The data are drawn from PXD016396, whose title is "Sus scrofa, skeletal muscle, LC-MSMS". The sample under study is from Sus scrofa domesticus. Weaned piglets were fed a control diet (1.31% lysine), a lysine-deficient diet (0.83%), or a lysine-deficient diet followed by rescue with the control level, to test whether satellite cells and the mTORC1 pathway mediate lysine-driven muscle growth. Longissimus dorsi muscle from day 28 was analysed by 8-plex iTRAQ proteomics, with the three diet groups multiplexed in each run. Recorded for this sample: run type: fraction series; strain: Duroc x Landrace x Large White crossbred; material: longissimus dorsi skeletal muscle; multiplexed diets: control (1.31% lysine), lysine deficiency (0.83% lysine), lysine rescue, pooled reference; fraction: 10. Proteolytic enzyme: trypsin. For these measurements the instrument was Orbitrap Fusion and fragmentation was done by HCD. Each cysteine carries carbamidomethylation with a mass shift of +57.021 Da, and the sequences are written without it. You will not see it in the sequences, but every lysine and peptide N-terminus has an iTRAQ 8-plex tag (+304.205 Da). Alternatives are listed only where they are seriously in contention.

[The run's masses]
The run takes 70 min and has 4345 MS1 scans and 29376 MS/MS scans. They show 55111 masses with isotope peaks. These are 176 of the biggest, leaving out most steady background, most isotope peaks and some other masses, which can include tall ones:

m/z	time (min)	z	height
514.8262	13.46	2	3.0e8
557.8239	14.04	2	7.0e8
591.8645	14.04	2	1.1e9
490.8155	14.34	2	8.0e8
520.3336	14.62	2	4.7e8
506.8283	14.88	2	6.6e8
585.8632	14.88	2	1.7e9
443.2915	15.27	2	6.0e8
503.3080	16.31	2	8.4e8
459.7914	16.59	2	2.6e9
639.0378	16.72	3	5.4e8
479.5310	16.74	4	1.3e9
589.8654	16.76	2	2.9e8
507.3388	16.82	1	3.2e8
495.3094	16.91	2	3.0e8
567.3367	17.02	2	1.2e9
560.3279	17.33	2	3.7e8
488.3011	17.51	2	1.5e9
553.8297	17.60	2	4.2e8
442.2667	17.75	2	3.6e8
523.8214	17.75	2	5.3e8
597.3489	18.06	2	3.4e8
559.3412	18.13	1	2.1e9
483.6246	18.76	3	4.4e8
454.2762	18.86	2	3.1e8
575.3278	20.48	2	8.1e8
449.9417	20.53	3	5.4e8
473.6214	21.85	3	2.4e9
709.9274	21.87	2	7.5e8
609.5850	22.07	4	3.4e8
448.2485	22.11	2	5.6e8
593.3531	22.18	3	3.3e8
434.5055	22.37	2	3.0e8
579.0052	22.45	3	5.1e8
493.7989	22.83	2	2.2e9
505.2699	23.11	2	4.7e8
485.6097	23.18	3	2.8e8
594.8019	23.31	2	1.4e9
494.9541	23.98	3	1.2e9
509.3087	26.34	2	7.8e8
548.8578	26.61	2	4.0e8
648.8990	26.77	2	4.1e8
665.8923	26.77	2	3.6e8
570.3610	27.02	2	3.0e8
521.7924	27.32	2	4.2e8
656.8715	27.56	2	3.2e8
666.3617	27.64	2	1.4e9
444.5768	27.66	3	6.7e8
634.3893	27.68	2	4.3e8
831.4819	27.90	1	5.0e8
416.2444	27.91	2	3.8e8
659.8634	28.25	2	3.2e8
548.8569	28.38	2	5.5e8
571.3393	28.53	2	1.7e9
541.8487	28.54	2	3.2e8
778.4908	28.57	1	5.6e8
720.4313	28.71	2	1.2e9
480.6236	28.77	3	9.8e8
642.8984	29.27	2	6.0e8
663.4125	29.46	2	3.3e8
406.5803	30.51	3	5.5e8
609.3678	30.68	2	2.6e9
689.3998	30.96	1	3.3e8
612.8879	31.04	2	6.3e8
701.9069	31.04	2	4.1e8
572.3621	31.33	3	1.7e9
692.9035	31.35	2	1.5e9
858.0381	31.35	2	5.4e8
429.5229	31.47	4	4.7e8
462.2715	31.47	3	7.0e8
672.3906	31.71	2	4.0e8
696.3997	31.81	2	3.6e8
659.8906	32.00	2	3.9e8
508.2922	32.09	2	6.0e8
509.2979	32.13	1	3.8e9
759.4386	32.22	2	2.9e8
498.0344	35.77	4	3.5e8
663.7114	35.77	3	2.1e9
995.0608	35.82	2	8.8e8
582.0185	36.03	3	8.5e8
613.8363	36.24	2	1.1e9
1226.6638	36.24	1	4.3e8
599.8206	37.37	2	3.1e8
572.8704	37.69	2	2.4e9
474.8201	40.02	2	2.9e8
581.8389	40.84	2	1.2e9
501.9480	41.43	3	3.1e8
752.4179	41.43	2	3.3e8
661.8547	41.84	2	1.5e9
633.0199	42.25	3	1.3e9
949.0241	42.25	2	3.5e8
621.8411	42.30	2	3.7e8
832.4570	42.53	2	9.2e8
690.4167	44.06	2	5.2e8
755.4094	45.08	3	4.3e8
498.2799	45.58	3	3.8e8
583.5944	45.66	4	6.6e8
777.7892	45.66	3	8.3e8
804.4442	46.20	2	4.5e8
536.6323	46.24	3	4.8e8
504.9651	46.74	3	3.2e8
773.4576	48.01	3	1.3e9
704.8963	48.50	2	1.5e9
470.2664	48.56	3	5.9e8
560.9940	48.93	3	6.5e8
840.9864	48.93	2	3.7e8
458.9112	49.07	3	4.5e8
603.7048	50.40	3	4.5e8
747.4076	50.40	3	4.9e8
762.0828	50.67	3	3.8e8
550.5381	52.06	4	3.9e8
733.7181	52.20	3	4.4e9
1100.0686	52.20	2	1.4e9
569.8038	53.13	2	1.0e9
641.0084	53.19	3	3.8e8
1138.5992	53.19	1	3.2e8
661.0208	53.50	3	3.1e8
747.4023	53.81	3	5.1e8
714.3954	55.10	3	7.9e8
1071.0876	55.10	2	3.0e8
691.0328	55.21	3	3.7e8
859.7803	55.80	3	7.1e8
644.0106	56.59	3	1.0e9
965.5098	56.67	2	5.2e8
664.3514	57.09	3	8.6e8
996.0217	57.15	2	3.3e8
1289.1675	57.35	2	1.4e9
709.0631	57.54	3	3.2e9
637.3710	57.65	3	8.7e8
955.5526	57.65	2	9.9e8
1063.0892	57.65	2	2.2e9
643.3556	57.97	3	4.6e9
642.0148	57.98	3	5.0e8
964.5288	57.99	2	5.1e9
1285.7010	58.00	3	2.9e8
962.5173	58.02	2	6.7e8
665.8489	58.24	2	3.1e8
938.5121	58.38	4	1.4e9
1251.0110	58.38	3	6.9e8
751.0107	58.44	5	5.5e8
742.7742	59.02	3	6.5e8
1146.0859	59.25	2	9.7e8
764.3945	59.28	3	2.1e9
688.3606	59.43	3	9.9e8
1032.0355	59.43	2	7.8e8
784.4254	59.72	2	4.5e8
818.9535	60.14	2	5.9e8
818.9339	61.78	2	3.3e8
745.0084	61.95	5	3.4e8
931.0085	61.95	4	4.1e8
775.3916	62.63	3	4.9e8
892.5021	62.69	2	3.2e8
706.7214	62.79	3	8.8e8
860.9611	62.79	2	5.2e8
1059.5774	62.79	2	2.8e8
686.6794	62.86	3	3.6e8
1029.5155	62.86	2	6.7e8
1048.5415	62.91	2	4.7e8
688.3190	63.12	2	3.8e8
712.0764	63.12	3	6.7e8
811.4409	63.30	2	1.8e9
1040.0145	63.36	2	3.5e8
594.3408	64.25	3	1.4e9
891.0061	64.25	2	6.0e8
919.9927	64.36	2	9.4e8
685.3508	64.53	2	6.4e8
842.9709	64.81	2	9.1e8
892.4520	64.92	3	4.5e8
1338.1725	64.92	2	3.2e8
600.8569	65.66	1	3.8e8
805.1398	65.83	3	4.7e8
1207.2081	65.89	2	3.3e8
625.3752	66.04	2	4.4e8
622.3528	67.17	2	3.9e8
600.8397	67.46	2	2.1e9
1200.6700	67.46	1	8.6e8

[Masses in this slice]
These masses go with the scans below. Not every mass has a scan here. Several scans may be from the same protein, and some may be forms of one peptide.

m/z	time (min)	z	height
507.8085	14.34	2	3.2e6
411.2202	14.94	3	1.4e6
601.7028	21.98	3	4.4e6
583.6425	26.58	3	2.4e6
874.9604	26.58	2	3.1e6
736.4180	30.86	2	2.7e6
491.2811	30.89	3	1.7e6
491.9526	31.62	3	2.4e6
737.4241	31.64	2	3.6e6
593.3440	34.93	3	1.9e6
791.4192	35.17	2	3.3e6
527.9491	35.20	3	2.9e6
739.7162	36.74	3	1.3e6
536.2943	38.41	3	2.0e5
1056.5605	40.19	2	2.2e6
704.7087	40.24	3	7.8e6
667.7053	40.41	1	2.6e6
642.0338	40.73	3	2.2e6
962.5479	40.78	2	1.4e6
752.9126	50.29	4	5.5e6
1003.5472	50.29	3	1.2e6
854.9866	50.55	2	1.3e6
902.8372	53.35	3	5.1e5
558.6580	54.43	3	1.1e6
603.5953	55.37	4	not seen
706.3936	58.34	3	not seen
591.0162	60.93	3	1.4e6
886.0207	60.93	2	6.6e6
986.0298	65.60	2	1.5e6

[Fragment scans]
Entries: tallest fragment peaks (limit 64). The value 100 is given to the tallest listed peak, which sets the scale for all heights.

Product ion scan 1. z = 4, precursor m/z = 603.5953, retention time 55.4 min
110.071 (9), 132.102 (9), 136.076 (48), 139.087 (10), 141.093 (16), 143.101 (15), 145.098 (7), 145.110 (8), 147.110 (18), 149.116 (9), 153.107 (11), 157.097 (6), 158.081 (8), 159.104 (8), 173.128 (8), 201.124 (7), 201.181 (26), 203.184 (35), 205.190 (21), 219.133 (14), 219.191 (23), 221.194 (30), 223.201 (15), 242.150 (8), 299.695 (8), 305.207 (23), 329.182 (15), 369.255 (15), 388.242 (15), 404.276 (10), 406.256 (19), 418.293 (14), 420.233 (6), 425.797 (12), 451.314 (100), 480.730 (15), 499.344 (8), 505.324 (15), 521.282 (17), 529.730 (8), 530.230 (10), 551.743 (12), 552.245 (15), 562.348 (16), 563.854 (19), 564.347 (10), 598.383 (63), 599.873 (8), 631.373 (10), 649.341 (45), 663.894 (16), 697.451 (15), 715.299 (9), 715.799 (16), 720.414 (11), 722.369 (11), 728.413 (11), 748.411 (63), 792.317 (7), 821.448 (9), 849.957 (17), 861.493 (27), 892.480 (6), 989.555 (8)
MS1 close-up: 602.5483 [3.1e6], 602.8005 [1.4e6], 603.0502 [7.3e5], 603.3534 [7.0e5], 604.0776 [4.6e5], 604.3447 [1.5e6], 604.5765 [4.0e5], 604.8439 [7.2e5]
Plausible peptides:
#1 KLFEAEEQDLFK picked at isotope +2 (confidence 0.90)
#2 KLFEAEEQ(deam)DLFK picked at isotope +1 (confidence 0.05)
Either deamidation, or the instrument picked a heavier isotope.
Fragment matches (best match):
- 299.695: y(2)++
- 369.255: b(1)++
- 425.797: b(2)++
- 451.314: y(1)
- 563.854: b(4)++
- 598.383: y(2)
- 663.894: b(6)++
- 728.413: b(7)++
- 849.957: b(9)++

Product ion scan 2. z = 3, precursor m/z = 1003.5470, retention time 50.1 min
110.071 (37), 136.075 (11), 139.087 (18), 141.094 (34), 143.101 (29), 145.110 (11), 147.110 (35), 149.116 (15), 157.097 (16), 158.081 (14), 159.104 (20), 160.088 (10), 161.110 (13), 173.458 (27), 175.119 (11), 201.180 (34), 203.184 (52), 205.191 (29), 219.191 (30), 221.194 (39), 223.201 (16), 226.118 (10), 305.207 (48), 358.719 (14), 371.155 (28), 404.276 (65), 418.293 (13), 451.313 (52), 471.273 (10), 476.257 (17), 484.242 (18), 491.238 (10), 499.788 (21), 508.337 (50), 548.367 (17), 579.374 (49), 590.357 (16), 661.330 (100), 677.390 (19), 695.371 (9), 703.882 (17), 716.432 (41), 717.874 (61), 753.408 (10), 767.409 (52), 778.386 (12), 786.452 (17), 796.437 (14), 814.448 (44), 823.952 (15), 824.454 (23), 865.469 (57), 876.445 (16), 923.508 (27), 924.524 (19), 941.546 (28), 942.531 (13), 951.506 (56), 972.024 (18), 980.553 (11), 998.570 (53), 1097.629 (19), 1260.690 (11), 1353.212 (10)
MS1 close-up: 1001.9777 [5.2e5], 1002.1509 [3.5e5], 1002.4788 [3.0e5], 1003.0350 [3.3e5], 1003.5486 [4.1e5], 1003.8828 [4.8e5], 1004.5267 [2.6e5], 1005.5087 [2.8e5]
Plausible peptides:
#1 VWSHHPSADLVLTYVGPQHAGK picked at isotope +1 (confidence 0.99)
Fragment matches:
- 110.071: imm H
- 136.075: imm Y
- 157.097: int VG
- 226.118: int PQ
- 358.719: y(4)++
- 371.155: int PSAD
- 404.276: b(1)
- 451.313: y(1)
- 471.273: y(6)++
- 476.257: b(5)++
- 491.238: int PQHAG
- 499.788: y(7)++
- 508.337: y(2)
- 579.374: y(3)
- 590.357: b(2)
- 661.330: b(9)++
- 677.390: b(3)
- 716.432: y(4)
- 717.874: b(10)++
- 767.409: b(11)++
- 786.452: a(4)
- 796.437: b(4)-H2O
- 814.448: b(4)
- 823.952: b(12)++
- 824.454: b(12)++ 13C
- 865.469: b(13)-H2O++
- 923.508: a(5)
- 924.524: y(6)-NH3
- 941.546: y(6)
- 951.506: b(5)
- 972.024: y(16)-NH3++
- 980.553: y(16)++
- 998.570: y(7)
- 1097.629: y(8)
- 1260.690: y(9)

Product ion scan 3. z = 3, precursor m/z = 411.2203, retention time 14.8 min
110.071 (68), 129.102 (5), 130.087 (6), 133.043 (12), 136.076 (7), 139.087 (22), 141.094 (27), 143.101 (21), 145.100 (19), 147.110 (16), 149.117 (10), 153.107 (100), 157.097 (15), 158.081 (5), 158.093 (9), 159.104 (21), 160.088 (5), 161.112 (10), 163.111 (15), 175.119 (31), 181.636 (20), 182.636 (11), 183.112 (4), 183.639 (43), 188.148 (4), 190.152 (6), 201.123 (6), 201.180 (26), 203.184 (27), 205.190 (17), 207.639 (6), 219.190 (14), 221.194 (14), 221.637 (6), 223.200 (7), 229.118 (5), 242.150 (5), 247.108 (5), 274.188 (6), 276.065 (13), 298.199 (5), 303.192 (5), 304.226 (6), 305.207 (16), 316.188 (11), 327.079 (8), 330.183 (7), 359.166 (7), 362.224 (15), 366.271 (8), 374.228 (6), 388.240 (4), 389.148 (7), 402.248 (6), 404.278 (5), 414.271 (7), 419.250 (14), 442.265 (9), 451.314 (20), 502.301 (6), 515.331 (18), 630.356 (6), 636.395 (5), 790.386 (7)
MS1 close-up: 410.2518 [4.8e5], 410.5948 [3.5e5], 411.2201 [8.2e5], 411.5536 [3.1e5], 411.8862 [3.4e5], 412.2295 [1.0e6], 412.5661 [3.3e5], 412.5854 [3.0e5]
Plausible peptides:
#1 HCDLQVR (confidence 0.95)
Fragment matches:
- 110.071: imm H
- 133.043: imm C(cam)
- 158.093: y(1)-NH3
- 175.119: y(1)
- 221.637: b(1)++
- 274.188: y(2)
- 359.166: b(3)++
- 389.148: int CDL
- 402.248: y(3)
- 414.271: a(1)
- 442.265: b(1)
- 515.331: y(4)
- 630.356: y(5)
- 790.386: y(6)

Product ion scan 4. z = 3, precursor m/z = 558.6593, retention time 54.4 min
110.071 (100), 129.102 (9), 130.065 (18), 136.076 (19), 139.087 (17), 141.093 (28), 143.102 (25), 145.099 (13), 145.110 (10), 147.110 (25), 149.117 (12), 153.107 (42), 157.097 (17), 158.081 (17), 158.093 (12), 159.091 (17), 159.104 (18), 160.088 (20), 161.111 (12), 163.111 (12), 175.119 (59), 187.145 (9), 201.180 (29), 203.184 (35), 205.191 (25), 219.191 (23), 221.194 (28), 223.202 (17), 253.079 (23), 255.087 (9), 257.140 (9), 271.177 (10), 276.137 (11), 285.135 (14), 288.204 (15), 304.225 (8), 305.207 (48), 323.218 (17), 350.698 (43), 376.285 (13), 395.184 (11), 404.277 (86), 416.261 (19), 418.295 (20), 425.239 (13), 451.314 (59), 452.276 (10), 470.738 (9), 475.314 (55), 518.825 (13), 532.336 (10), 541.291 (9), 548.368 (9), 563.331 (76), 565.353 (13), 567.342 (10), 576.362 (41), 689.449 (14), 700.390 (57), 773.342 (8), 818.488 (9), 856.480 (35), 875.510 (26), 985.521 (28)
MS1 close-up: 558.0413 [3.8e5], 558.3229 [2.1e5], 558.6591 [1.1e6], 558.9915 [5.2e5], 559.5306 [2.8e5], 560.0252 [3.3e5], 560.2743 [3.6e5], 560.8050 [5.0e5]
Plausible peptides:
#1 VATLEGVHFQLR (confidence 0.99)
Fragment matches:
- 110.071: imm H
- 129.102: int GV-CO
- 157.097: int GV
- 158.093: y(1)-NH3
- 175.119: y(1)
- 257.140: int HF-CO
- 271.177: y(2)-NH3
- 285.135: int HF
- 288.204: y(2)
- 350.698: y(5)++
- 376.285: a(1)
- 404.277: b(1)
- 416.261: y(3)
- 475.314: b(2)
- 541.291: y(9)-NH3++
- 548.368: a(3)
- 563.331: y(4)
- 576.362: b(3)
- 689.449: b(4)
- 700.390: y(5)
- 818.488: b(5)
- 856.480: y(7)
- 875.510: b(6)
- 985.521: y(8)

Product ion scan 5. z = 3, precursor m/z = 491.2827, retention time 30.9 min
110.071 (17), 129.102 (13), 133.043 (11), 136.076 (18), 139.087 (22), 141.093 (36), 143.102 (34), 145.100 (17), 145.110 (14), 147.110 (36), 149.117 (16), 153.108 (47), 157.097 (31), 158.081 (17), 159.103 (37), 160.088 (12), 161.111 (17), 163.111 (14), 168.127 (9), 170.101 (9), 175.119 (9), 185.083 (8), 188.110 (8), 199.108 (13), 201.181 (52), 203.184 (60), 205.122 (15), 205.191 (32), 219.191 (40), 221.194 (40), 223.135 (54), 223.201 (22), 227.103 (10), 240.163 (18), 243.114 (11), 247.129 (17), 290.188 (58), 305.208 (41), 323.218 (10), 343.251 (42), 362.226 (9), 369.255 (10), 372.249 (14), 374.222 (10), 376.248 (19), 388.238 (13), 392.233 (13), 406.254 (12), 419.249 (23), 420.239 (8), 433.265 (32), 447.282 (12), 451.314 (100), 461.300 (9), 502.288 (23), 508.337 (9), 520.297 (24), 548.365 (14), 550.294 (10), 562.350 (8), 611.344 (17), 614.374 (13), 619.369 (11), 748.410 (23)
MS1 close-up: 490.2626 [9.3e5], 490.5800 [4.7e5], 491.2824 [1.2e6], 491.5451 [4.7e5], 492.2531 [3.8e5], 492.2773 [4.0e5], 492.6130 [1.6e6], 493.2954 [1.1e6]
Plausible peptides:
#1 QSVELCK (confidence 0.98)
Fragment matches:
- 133.043: imm C(cam)
- 305.208: intact tag
- 433.265: b(1)
- 451.314: y(1)
- 502.288: b(2)-H2O
- 520.297: b(2)
- 611.344: y(2)
- 619.369: b(3)
- 748.410: b(4)

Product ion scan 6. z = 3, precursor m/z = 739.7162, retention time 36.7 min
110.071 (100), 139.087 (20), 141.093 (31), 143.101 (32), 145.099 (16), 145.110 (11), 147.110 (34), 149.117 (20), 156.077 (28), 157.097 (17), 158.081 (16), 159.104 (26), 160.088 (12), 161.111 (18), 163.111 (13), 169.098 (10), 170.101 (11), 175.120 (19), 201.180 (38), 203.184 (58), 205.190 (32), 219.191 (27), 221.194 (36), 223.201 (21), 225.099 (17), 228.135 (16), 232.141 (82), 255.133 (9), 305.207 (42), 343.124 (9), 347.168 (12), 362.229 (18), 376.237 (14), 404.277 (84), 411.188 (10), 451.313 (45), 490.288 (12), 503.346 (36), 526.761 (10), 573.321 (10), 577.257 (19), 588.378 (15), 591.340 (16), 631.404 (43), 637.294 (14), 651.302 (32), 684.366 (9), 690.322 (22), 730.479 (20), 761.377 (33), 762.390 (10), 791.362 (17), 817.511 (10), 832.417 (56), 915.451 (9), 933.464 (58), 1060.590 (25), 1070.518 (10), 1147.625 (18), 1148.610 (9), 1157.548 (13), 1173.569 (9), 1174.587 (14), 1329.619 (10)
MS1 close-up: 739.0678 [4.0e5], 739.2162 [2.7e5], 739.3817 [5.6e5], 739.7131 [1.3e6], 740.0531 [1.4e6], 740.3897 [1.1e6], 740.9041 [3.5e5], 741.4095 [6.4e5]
Plausible peptides:
#1 VVQVSAGDSHTAALTEDGR (confidence 0.99)
Fragment matches:
- 110.071: imm H
- 175.120: y(1)
- 225.099: int SH
- 228.135: int VQ
- 232.141: y(2)
- 347.168: y(3)
- 404.277: b(1)
- 503.346: b(2)
- 526.761: y(10)-H2O++
- 577.257: y(5)
- 631.404: b(3)
- 684.366: b(11)-H2O++
- 730.479: b(4)
- 761.377: y(7)
- 817.511: b(5)
- 832.417: y(8)
- 915.451: y(9)-H2O
- 933.464: y(9)
- 1060.590: b(8)
- 1070.518: y(10)
- 1147.625: b(9)
- 1157.548: y(11)
- 1329.619: y(13)

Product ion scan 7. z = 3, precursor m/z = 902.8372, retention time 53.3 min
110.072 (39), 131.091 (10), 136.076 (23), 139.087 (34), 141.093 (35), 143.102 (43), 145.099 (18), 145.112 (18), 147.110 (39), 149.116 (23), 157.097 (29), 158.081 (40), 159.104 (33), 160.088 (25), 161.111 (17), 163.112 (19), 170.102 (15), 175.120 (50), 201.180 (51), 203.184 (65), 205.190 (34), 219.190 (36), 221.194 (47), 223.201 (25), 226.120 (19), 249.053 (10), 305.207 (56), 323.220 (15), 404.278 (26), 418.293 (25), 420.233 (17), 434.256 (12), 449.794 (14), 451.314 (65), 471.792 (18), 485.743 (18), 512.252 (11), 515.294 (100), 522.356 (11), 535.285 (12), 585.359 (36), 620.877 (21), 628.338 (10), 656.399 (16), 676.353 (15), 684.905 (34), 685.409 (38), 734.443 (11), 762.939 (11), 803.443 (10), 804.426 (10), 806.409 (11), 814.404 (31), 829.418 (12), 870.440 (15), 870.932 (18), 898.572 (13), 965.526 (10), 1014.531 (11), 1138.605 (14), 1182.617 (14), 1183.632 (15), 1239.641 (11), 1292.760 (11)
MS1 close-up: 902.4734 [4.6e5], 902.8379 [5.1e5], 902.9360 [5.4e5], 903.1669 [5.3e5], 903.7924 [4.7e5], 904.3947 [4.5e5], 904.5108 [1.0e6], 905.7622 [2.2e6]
Plausible peptides: no reliable match

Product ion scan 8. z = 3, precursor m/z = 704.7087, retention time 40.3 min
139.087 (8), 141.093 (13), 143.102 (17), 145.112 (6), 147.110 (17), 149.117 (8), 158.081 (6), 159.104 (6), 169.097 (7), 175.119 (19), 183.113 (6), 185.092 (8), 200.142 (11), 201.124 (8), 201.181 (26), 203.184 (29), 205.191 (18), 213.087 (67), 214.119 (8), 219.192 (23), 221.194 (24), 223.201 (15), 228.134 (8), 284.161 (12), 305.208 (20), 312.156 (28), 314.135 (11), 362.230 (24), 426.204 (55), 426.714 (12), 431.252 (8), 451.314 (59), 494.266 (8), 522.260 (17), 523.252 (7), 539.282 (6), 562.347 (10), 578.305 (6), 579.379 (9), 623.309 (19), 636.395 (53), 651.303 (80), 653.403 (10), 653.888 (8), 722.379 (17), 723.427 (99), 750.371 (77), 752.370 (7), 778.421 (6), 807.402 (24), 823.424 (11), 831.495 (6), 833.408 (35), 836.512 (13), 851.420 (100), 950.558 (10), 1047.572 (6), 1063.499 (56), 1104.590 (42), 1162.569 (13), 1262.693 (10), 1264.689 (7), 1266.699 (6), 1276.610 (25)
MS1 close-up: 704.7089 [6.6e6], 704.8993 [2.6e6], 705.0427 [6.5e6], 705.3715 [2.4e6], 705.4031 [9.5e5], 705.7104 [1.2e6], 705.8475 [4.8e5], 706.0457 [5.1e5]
Plausible peptides:
#1 GCEVTPDVNISGQK (confidence 0.99)
Fragment matches:
- 183.113: int VT-H2O
- 185.092: int PD-CO
- 201.124: int VT
- 213.087: int PD
- 214.119: int VN
- 228.134: int NI
- 312.156: int PDV
- 314.135: int TPD
- 362.230: b(1)
- 451.314: y(1)
- 494.266: a(2)
- 522.260: b(2)
- 539.282: int PDVNI
- 562.347: y(2)-NH3
- 579.379: y(2)
- 623.309: a(3)
- 636.395: y(3)
- 651.303: b(3)
- 722.379: a(4)
- 723.427: y(4)
- 750.371: b(4)
- 823.424: a(5)
- 833.408: b(5)-H2O
- 836.512: y(5)
- 851.420: b(5)
- 950.558: y(6)
- 1063.499: b(7)
- 1162.569: b(8)
- 1276.610: b(9)

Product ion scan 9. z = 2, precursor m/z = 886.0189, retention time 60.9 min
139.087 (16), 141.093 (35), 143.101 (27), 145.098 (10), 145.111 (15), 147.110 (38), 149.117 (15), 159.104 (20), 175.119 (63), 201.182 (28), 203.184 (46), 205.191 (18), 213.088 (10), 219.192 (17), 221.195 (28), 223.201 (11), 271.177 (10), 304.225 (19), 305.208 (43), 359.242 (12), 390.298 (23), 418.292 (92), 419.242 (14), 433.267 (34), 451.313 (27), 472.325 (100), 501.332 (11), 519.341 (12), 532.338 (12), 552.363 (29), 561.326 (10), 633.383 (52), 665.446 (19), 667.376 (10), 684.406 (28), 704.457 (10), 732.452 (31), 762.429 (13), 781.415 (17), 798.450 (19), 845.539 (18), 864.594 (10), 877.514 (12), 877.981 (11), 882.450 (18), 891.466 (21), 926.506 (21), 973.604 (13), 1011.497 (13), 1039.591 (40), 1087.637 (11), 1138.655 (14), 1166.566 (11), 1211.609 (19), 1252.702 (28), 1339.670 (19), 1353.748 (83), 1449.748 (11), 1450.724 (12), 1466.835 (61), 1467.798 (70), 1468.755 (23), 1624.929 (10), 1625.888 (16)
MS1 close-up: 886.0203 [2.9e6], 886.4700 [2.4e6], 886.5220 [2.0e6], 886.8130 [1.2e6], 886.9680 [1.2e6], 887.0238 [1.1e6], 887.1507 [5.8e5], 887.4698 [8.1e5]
Plausible peptides:
#1 ITNVLQNPDLALR (confidence 0.99)
Fragment matches:
- 175.119: y(1)
- 213.088: int PD
- 271.177: y(2)-NH3
- 359.242: y(3)
- 390.298: a(1)
- 418.292: b(1)
- 472.325: y(4)
- 501.332: b(2)-H2O
- 519.341: b(2)
- 561.326: y(10)-NH3++
- 633.383: b(3)
- 667.376: y(6)-NH3
- 684.406: y(6)
- 704.457: a(4)
- 732.452: b(4)
- 781.415: y(7)-NH3
- 798.450: y(7)
- 845.539: b(5)
- 877.514: p-NH3++
- 926.506: y(8)
- 973.604: b(6)
- 1039.591: y(9)
- 1087.637: b(7)
- 1138.655: y(10)
- 1252.702: y(11)
- 1353.748: y(12)
- 1466.835: b(11)-NH3

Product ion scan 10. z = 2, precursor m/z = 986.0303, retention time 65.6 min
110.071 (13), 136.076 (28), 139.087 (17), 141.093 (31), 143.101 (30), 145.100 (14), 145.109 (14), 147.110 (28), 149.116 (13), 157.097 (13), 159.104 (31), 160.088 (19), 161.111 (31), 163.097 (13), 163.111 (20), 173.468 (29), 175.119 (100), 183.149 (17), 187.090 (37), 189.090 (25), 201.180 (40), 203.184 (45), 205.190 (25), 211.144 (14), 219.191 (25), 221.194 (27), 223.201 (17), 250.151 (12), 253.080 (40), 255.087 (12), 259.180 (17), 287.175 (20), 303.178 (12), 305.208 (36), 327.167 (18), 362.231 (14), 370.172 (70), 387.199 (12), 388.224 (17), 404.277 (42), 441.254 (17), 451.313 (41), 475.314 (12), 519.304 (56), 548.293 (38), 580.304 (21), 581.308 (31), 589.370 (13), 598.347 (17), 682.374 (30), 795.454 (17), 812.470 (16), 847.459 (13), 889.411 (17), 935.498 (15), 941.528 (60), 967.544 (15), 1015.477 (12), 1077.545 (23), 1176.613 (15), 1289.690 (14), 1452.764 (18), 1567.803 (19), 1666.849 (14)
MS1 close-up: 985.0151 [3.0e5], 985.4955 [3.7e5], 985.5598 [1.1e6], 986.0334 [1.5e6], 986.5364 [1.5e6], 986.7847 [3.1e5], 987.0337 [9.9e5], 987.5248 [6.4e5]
Plausible peptides:
#1 VDYLVTEEEISLTR (confidence 0.99)
Fragment matches:
- 136.076: imm Y
- 175.119: y(1)
- 404.277: b(1)
- 519.304: b(2)
- 580.304: y(10)-NH3++
- 589.370: y(5)
- 682.374: b(3)
- 795.454: b(4)
- 847.459: y(7)
- 1077.545: y(9)
- 1176.613: y(10)
- 1289.690: y(11)
- 1452.764: y(12)
- 1567.803: y(13)

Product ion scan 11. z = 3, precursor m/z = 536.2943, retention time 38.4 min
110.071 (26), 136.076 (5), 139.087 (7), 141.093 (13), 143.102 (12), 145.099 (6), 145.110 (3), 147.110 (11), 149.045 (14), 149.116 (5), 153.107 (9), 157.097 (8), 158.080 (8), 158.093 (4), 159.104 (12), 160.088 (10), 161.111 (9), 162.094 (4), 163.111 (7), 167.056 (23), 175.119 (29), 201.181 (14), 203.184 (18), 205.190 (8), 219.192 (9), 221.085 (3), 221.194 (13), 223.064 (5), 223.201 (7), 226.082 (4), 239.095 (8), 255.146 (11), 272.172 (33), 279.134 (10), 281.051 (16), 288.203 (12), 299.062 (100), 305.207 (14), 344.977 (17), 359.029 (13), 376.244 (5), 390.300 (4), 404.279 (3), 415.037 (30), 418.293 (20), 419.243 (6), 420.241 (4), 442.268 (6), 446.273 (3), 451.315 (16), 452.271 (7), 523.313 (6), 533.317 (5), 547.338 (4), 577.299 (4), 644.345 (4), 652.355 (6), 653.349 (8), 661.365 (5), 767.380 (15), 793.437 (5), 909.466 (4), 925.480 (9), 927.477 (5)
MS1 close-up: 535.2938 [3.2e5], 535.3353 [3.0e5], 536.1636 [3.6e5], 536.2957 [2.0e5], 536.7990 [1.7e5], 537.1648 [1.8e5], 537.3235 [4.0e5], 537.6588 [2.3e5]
Plausible peptides: no peptide assigned

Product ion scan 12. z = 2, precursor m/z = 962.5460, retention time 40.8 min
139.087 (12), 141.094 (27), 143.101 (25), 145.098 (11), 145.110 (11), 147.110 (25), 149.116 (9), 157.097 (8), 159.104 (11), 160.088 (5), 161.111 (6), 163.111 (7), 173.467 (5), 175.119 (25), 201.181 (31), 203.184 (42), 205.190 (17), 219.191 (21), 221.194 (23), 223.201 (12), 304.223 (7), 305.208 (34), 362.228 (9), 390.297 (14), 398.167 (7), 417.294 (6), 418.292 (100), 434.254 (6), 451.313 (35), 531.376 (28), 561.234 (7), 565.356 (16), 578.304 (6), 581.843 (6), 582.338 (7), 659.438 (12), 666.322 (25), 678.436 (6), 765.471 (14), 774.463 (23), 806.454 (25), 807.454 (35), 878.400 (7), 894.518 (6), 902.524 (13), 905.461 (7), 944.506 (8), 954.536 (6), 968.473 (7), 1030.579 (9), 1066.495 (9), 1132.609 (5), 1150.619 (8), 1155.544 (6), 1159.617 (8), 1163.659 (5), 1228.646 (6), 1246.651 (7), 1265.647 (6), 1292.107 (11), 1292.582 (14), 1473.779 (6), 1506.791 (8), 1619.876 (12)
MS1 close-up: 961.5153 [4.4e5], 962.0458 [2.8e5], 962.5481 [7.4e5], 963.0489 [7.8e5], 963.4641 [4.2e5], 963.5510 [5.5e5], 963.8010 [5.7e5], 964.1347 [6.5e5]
Plausible peptides:
#1 IIQDQQESLNK (confidence 0.99)
Fragment matches:
- 305.208: intact tag
- 390.297: a(1)
- 418.292: b(1)
- 451.313: y(1)
- 531.376: b(2)
- 565.356: y(2)
- 659.438: b(3)
- 678.436: y(3)
- 765.471: y(4)
- 774.463: b(4)
- 894.518: y(5)
- 902.524: b(5)
- 1030.579: b(6)
- 1132.609: y(7)-H2O
- 1150.619: y(7)
- 1159.617: b(7)
- 1228.646: b(8)-H2O
- 1246.651: b(8)
- 1265.647: y(8)
- 1473.779: b(10)
- 1506.791: y(10)

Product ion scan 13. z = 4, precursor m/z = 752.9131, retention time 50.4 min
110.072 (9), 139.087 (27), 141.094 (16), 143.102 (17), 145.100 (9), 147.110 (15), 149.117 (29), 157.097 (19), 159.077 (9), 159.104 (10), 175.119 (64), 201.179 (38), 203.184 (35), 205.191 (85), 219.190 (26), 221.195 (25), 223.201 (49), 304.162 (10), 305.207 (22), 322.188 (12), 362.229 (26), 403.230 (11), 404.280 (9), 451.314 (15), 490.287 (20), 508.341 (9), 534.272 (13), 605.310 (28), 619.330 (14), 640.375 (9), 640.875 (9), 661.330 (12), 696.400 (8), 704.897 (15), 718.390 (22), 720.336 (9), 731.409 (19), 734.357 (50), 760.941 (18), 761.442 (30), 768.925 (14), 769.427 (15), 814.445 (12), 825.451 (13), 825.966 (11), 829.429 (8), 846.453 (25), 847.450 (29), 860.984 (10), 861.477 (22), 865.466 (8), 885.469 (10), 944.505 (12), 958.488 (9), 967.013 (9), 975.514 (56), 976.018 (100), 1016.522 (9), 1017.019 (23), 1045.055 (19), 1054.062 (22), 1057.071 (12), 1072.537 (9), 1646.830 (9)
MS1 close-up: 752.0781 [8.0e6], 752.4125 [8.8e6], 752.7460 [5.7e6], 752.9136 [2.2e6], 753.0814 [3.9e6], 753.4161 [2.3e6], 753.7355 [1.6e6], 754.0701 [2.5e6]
Plausible peptides:
#1 VWSHHPSADLVLTYVGPQHAGK picked at isotope +1 (confidence 0.60)
Fragment matches:
- 110.072: imm H
- 404.280: b(1)
- 451.314: y(1)
- 508.341: y(2)
- 661.330: b(9)++
- 814.445: b(4)
- 865.466: b(13)-H2O++

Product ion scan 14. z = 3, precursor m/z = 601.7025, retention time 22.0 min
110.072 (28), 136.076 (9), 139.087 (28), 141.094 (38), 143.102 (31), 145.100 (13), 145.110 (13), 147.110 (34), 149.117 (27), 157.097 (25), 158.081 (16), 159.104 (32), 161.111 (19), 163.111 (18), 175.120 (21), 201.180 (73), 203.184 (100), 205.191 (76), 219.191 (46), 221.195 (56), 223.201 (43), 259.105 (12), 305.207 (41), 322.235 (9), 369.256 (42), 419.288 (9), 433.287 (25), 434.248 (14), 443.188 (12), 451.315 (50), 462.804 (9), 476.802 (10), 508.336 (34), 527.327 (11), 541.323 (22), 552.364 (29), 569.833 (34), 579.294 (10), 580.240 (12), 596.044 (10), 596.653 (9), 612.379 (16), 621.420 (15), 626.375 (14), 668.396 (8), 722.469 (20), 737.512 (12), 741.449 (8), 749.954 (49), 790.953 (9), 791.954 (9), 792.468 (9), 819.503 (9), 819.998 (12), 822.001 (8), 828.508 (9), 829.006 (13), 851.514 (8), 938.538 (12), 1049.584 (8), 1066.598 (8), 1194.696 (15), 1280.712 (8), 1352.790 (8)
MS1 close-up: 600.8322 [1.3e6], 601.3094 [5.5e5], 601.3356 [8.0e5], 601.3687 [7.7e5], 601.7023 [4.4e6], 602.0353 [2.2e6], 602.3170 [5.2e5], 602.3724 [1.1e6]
Plausible peptides:
#1 KQSEGLTK (confidence 0.99)
Fragment matches:
- 369.256: b(1)++
- 433.287: b(2)++
- 451.315: y(1)
- 476.802: b(3)++
- 541.323: b(4)++
- 552.364: y(2)
- 569.833: b(5)++
- 626.375: b(6)++
- 722.469: y(4)
- 737.512: b(1)
- 851.514: y(5)
- 938.538: y(6)
- 1066.598: y(7)
- 1352.790: b(7)

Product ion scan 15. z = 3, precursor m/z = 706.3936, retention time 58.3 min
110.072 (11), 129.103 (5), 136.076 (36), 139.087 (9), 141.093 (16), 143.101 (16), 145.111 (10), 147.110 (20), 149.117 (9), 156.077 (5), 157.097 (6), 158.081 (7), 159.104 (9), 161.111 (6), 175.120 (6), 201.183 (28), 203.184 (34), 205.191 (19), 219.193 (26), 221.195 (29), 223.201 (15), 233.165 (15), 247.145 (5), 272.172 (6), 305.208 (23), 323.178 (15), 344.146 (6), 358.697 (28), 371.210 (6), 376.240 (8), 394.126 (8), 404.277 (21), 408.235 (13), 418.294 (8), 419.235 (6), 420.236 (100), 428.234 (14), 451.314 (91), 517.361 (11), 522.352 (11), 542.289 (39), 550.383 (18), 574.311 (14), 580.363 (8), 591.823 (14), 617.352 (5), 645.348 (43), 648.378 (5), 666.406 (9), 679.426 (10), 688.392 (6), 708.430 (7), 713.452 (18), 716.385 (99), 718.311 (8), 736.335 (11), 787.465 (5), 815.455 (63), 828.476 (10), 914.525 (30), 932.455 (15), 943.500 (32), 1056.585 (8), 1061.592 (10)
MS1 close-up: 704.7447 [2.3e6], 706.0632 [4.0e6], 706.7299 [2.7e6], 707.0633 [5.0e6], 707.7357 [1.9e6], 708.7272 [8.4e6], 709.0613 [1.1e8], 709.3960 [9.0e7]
Plausible peptides:
#1 DPGAAVVFIN(deam)DYVK (confidence 0.99)
Fragment matches:
- 136.076: imm Y
- 247.145: int VF
- 344.146: int IN(deam)D
- 394.126: int N(deam)DY
- 420.236: b(1)
- 451.314: y(1)
- 550.383: y(2)
- 574.311: b(3)
- 617.352: a(4)
- 645.348: b(4)
- 688.392: a(5)
- 713.452: y(3)
- 716.385: b(5)
- 815.455: b(6)
- 828.476: y(4)
- 914.525: b(7)
- 943.500: y(5)
- 1056.585: y(6)
- 1061.592: b(8)

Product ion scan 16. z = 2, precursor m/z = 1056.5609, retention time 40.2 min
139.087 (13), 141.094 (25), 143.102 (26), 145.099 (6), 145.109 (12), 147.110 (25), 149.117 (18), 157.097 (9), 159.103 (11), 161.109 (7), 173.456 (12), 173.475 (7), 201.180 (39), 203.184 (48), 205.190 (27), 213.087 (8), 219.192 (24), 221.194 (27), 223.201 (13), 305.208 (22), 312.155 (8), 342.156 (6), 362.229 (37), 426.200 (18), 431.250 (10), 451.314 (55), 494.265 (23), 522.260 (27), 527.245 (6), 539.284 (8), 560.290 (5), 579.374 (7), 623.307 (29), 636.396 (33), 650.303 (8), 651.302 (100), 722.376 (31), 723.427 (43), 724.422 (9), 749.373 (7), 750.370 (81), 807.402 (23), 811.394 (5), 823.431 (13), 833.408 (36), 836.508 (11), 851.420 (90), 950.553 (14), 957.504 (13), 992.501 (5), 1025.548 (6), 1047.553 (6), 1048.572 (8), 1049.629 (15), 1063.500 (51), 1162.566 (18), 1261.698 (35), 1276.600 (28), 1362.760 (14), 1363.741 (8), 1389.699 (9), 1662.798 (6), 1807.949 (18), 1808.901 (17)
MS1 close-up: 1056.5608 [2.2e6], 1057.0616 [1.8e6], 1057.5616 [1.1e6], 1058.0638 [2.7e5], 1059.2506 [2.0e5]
Same neutral mass as scan 8, in a different charge state and at about the same time. Recurring here: that scan's b(8), b(9), y(1), y(2), y(3), y(4), y(5) and y(6).
Plausible peptides:
#1 GCEVTPDVNISGQK (confidence 0.99)
Fragment matches:
- 213.087: int PD
- 312.155: int PDV
- 362.229: b(1)
- 451.314: y(1)
- 494.265: a(2)
- 522.260: b(2)
- 539.284: int PDVNI
- 579.374: y(2)
- 623.307: a(3)
- 636.396: y(3)
- 651.302: b(3)
- 722.376: a(4)
- 723.427: y(4)
- 750.370: b(4)
- 833.408: b(5)-H2O
- 836.508: y(5)
- 851.420: b(5)
- 950.553: y(6)
- 1047.553: p-H2O++
- 1049.629: y(7)
- 1063.500: b(7)
- 1162.566: b(8)
- 1261.698: y(9)
- 1276.600: b(9)
- 1362.760: y(10)
- 1389.699: b(10)

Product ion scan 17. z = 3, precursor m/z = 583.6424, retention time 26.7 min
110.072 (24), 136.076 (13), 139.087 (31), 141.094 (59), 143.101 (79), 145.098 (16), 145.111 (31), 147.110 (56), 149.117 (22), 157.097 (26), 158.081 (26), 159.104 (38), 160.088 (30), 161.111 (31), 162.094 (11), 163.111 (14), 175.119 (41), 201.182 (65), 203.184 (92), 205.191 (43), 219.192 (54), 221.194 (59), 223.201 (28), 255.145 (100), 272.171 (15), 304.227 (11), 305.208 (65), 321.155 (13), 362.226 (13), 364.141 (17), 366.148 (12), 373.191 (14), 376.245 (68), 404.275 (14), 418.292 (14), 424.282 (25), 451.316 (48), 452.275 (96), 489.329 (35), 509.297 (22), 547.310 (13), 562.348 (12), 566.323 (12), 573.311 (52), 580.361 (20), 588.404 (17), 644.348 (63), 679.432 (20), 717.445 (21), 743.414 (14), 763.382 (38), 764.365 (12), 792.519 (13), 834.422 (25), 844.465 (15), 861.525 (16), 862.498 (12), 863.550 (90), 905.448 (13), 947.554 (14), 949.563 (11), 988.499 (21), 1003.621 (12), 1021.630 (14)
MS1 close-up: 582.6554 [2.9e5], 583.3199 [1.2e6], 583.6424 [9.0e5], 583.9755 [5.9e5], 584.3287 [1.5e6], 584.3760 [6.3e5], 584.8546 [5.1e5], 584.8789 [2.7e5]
Plausible peptides:
#1 GQGSEAATVAGGQVGR (confidence 0.90)
Fragment matches:
- 175.119: y(1)
- 547.310: b(3)
- 573.311: y(6)
- 644.348: y(7)
- 743.414: y(8)
- 763.382: b(5)
- 834.422: b(6)
- 844.465: y(9)
- 905.448: b(7)
- 988.499: b(8)-H2O

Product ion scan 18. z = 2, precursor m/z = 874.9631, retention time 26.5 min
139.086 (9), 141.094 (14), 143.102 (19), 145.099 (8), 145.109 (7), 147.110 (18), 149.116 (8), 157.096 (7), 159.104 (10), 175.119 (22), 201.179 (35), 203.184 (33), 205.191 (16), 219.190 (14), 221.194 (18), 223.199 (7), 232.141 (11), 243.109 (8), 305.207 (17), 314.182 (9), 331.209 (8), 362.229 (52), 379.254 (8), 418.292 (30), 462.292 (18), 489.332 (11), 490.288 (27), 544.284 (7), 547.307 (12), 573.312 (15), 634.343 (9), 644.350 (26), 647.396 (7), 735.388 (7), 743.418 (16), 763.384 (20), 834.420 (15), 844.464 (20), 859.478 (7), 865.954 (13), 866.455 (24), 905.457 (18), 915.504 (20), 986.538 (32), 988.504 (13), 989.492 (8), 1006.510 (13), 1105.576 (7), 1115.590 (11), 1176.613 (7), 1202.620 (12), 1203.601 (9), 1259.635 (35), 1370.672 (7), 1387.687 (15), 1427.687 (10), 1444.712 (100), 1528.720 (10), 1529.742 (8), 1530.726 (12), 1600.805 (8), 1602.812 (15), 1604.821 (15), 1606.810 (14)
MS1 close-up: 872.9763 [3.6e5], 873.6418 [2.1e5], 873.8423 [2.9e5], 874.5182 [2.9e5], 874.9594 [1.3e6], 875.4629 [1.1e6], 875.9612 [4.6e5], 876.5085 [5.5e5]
Same neutral mass as scan 17, in a different charge state and at about the same time. Recurring here: scan 17's b(5), b(6), b(7), y(1), y(6), y(7), y(8) and y(9).
Plausible peptides:
#1 GQGSEAATVAGGQVGR (confidence 0.99)
Fragment matches:
- 157.096: int VG
- 175.119: y(1)
- 232.141: y(2)
- 243.109: int GGQ
- 314.182: y(3)-NH3
- 331.209: y(3)
- 362.229: b(1)
- 462.292: a(2)
- 490.288: b(2)
- 547.307: b(3)
- 573.312: y(6)
- 634.343: b(4)
- 644.350: y(7)
- 743.418: y(8)
- 763.384: b(5)
- 834.420: b(6)
- 844.464: y(9)
- 865.954: p-H2O++
- 866.455: p-NH3++
- 905.457: b(7)
- 915.504: y(10)
- 986.538: y(11)
- 988.504: b(8)-H2O
- 989.492: b(8)-NH3
- 1006.510: b(8)
- 1105.576: b(9)
- 1115.590: y(12)
- 1176.613: b(10)
- 1202.620: y(13)
- 1259.635: y(14)
- 1370.672: y(15)-NH3
- 1387.687: y(15)

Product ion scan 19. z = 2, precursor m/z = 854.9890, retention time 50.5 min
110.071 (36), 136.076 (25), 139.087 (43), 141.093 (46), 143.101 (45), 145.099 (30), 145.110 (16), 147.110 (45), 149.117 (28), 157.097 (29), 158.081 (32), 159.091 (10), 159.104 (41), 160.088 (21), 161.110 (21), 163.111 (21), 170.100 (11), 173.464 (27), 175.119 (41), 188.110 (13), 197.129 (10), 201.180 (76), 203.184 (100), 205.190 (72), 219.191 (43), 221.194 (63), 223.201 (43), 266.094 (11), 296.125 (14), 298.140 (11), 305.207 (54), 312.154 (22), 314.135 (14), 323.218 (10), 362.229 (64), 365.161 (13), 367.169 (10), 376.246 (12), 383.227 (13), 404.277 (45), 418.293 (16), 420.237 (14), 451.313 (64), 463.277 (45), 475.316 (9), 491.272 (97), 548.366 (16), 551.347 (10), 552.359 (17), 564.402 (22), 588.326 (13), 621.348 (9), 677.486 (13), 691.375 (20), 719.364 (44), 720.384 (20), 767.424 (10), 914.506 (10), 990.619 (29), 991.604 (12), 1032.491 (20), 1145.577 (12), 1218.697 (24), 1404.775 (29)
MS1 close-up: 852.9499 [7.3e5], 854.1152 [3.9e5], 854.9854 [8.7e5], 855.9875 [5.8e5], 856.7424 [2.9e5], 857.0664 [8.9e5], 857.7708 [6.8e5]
Plausible peptides:
#1 GEPMPSELKL (confidence 0.99)
Fragment matches:
- 296.125: int PSE-H2O
- 314.135: int PSE
- 362.229: b(1)
- 463.277: a(2)
- 491.272: b(2)
- 564.402: y(2)
- 588.326: b(3)
- 677.486: y(3)
- 691.375: a(4)
- 719.364: b(4)
- 990.619: y(6)
- 1032.491: b(7)
- 1145.577: b(8)
- 1218.697: y(8)

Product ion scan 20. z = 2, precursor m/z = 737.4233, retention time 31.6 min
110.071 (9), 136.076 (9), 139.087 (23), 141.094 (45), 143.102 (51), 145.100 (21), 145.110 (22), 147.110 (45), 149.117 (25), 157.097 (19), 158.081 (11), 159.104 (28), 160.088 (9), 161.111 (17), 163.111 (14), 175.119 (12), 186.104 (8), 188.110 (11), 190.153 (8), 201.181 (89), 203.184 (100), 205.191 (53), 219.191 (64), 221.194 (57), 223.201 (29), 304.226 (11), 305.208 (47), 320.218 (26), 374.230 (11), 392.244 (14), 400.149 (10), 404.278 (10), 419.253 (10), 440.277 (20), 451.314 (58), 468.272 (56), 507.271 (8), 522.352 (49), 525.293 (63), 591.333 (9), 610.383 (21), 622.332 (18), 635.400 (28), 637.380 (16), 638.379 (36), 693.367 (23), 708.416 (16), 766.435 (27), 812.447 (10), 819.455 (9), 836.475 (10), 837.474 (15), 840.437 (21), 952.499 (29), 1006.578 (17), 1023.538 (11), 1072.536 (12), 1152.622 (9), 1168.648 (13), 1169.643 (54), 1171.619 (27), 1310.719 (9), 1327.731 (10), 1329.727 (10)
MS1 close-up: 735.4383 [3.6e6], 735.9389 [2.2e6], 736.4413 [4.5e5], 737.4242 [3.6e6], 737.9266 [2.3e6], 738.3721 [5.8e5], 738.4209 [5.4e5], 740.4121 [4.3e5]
Plausible peptides:
#1 YGIQADAK (confidence 0.99)
Fragment matches:
- 136.076: imm Y
- 440.277: a(1)
- 451.314: y(1)
- 468.272: b(1)
- 522.352: y(2)
- 525.293: b(2)
- 610.383: a(3)
- 637.380: y(3)
- 638.379: b(3)
- 708.416: y(4)
- 766.435: b(4)
- 819.455: b(5)-H2O
- 836.475: y(5)
- 837.474: b(5)
- 952.499: b(6)
- 1006.578: y(7)
- 1023.538: b(7)

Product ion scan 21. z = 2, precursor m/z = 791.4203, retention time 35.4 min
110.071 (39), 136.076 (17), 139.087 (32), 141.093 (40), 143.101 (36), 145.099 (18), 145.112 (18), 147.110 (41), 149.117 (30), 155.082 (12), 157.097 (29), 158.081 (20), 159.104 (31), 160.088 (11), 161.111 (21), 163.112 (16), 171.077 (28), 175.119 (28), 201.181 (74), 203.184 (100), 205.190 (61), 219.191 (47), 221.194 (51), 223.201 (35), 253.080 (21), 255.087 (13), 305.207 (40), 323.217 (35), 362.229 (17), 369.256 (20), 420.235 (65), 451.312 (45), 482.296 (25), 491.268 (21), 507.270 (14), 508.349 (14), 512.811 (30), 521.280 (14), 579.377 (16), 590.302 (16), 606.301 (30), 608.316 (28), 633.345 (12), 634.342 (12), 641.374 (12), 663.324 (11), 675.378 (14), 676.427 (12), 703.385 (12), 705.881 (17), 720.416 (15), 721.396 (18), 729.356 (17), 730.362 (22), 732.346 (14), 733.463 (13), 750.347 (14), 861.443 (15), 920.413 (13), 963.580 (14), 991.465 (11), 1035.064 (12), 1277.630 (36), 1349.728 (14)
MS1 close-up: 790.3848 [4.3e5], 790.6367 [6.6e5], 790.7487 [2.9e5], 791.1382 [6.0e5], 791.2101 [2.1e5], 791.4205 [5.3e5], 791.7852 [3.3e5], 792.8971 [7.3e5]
Plausible peptides:
#1 DTSISCYK (confidence 0.90)
Fragment matches:
- 136.076: imm Y
- 305.207: intact tag
- 420.235: b(1)
- 451.312: y(1)
- 521.280: b(2)
- 590.302: b(3)-H2O
- 608.316: b(3)
- 703.385: b(4)-H2O
- 721.396: b(4)
- 861.443: y(4)

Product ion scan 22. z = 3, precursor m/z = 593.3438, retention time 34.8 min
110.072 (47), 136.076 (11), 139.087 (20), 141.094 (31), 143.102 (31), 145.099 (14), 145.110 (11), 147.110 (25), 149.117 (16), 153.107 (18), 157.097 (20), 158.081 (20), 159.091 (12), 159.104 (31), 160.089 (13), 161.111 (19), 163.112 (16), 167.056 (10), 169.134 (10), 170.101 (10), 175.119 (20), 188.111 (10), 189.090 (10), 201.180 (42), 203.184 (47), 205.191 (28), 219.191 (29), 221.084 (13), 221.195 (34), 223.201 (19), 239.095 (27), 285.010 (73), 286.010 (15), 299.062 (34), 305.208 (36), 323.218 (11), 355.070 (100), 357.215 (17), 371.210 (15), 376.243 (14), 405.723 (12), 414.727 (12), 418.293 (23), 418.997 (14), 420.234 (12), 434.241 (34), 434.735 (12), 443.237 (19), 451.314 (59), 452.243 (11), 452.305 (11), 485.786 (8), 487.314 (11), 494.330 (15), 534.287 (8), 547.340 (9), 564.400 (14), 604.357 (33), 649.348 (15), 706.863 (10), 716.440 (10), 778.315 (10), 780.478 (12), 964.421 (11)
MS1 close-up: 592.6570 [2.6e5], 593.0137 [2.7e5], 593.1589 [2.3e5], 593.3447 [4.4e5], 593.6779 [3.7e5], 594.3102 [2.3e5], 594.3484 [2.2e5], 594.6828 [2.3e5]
Plausible peptides:
#1 ELGHSGISEIK (confidence 0.90)
Fragment matches:
- 110.072: imm H
- 371.210: b(4)++
- 405.723: b(5)-H2O++
- 414.727: b(5)++
- 443.237: b(6)++
- 451.314: y(1)
- 534.287: b(8)-H2O++
- 547.340: b(2)
- 564.400: y(2)
- 604.357: b(3)
- 780.478: y(4)

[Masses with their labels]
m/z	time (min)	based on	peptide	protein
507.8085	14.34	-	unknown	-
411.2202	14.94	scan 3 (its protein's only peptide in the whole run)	HCDLQVR	EIF3A (rests on one peptide)
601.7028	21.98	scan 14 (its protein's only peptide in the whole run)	KQSEGLTK	B-cell receptor-associated protein (A0A480VNC1) (rests on one peptide)
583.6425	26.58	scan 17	GQGSEAATVAGGQVGR	EH domain-binding protein 1-like protein 1 (A0A8D1QTQ3)
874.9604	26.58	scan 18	GQGSEAATVAGGQVGR	EH domain-binding protein 1-like protein 1 (A0A8D1QTQ3)
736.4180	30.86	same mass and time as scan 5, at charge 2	QSVELCK	Clathrin heavy chain (A0A4X1SSY6)
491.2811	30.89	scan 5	QSVELCK	Clathrin heavy chain (A0A4X1SSY6)
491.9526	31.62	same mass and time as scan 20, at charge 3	YGIQADAK	FERMT2
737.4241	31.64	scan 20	YGIQADAK	FERMT2
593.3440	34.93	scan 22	ELGHSGISEIK	EH domain-binding protein 1-like protein 1 (A0A8D1QTQ3)
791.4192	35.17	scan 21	DTSISCYK	FERMT2
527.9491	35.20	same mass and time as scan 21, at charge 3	DTSISCYK	FERMT2
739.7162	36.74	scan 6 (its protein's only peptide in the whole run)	VVQVSAGDSHTAALTEDGR	RCC1 (rests on one peptide)
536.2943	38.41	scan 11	unknown	-
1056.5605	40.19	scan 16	GCEVTPDVNISGQK	FERMT2
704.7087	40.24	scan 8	GCEVTPDVNISGQK	FERMT2
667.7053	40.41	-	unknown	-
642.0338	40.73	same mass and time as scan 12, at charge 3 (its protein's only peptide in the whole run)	IIQDQQESLNK	SSB (rests on one peptide)
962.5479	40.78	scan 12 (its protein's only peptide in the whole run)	IIQDQQESLNK	SSB (rests on one peptide)
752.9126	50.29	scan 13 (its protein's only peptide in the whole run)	VWSHHPSADLVLTYVGPQHAGK picked at isotope +1 (uncertain)	Alpha-1-B glycoprotein (A0A8D1N1G2), if the peptide is right (rests on one peptide)
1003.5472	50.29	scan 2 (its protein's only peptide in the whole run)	VWSHHPSADLVLTYVGPQHAGK picked at isotope +1	Alpha-1-B glycoprotein (A0A8D1N1G2) (rests on one peptide)
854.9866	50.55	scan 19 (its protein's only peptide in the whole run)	GEPMPSELKL	GRHPR (rests on one peptide)
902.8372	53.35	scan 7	unknown	-
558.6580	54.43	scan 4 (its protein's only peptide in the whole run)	VATLEGVHFQLR	Alpha-1-B glycoprotein (A0A8D1N1G2) (rests on one peptide)
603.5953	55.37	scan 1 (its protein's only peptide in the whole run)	KLFEAEEQDLFK picked at isotope +2	EHD1 (rests on one peptide)
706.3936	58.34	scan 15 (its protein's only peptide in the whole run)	DPGAAVVFIN(deam)DYVK	Serpin A3-8 (A0A8D1BH12) (rests on one peptide)
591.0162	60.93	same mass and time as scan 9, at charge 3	ITNVLQNPDLALR	Clathrin heavy chain (A0A4X1SSY6)
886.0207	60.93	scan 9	ITNVLQNPDLALR	Clathrin heavy chain (A0A4X1SSY6)
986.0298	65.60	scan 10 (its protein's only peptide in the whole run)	VDYLVTEEEISLTR	SYNJ2BP (rests on one peptide)

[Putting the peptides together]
- Scans 2 and 4: 2 peptides of Alpha-1-B glycoprotein (A0A8D1N1G2). These scans cover residues 247-258 and 465-486 of its 511 residues. Scan 13 may belong here too.
- Scans 5 and 9: 2 peptides of Clathrin heavy chain (A0A4X1SSY6). These scans cover residues 432-444 and 1617-1623 of its 1776 residues.
- Scans 8, 16, 20 and 21: 3 peptides of FERM domain containing kindlin 2 (FERMT2, A0A8D0MDH7). These scans cover residues 171-178, 501-508 and 525-538 of its 795 residues.
- Scans 17, 18 and 22: 2 peptides of EH domain-binding protein 1-like protein 1 (A0A8D1QTQ3). These scans cover residues 261-276 and 703-713 of its 1708 residues.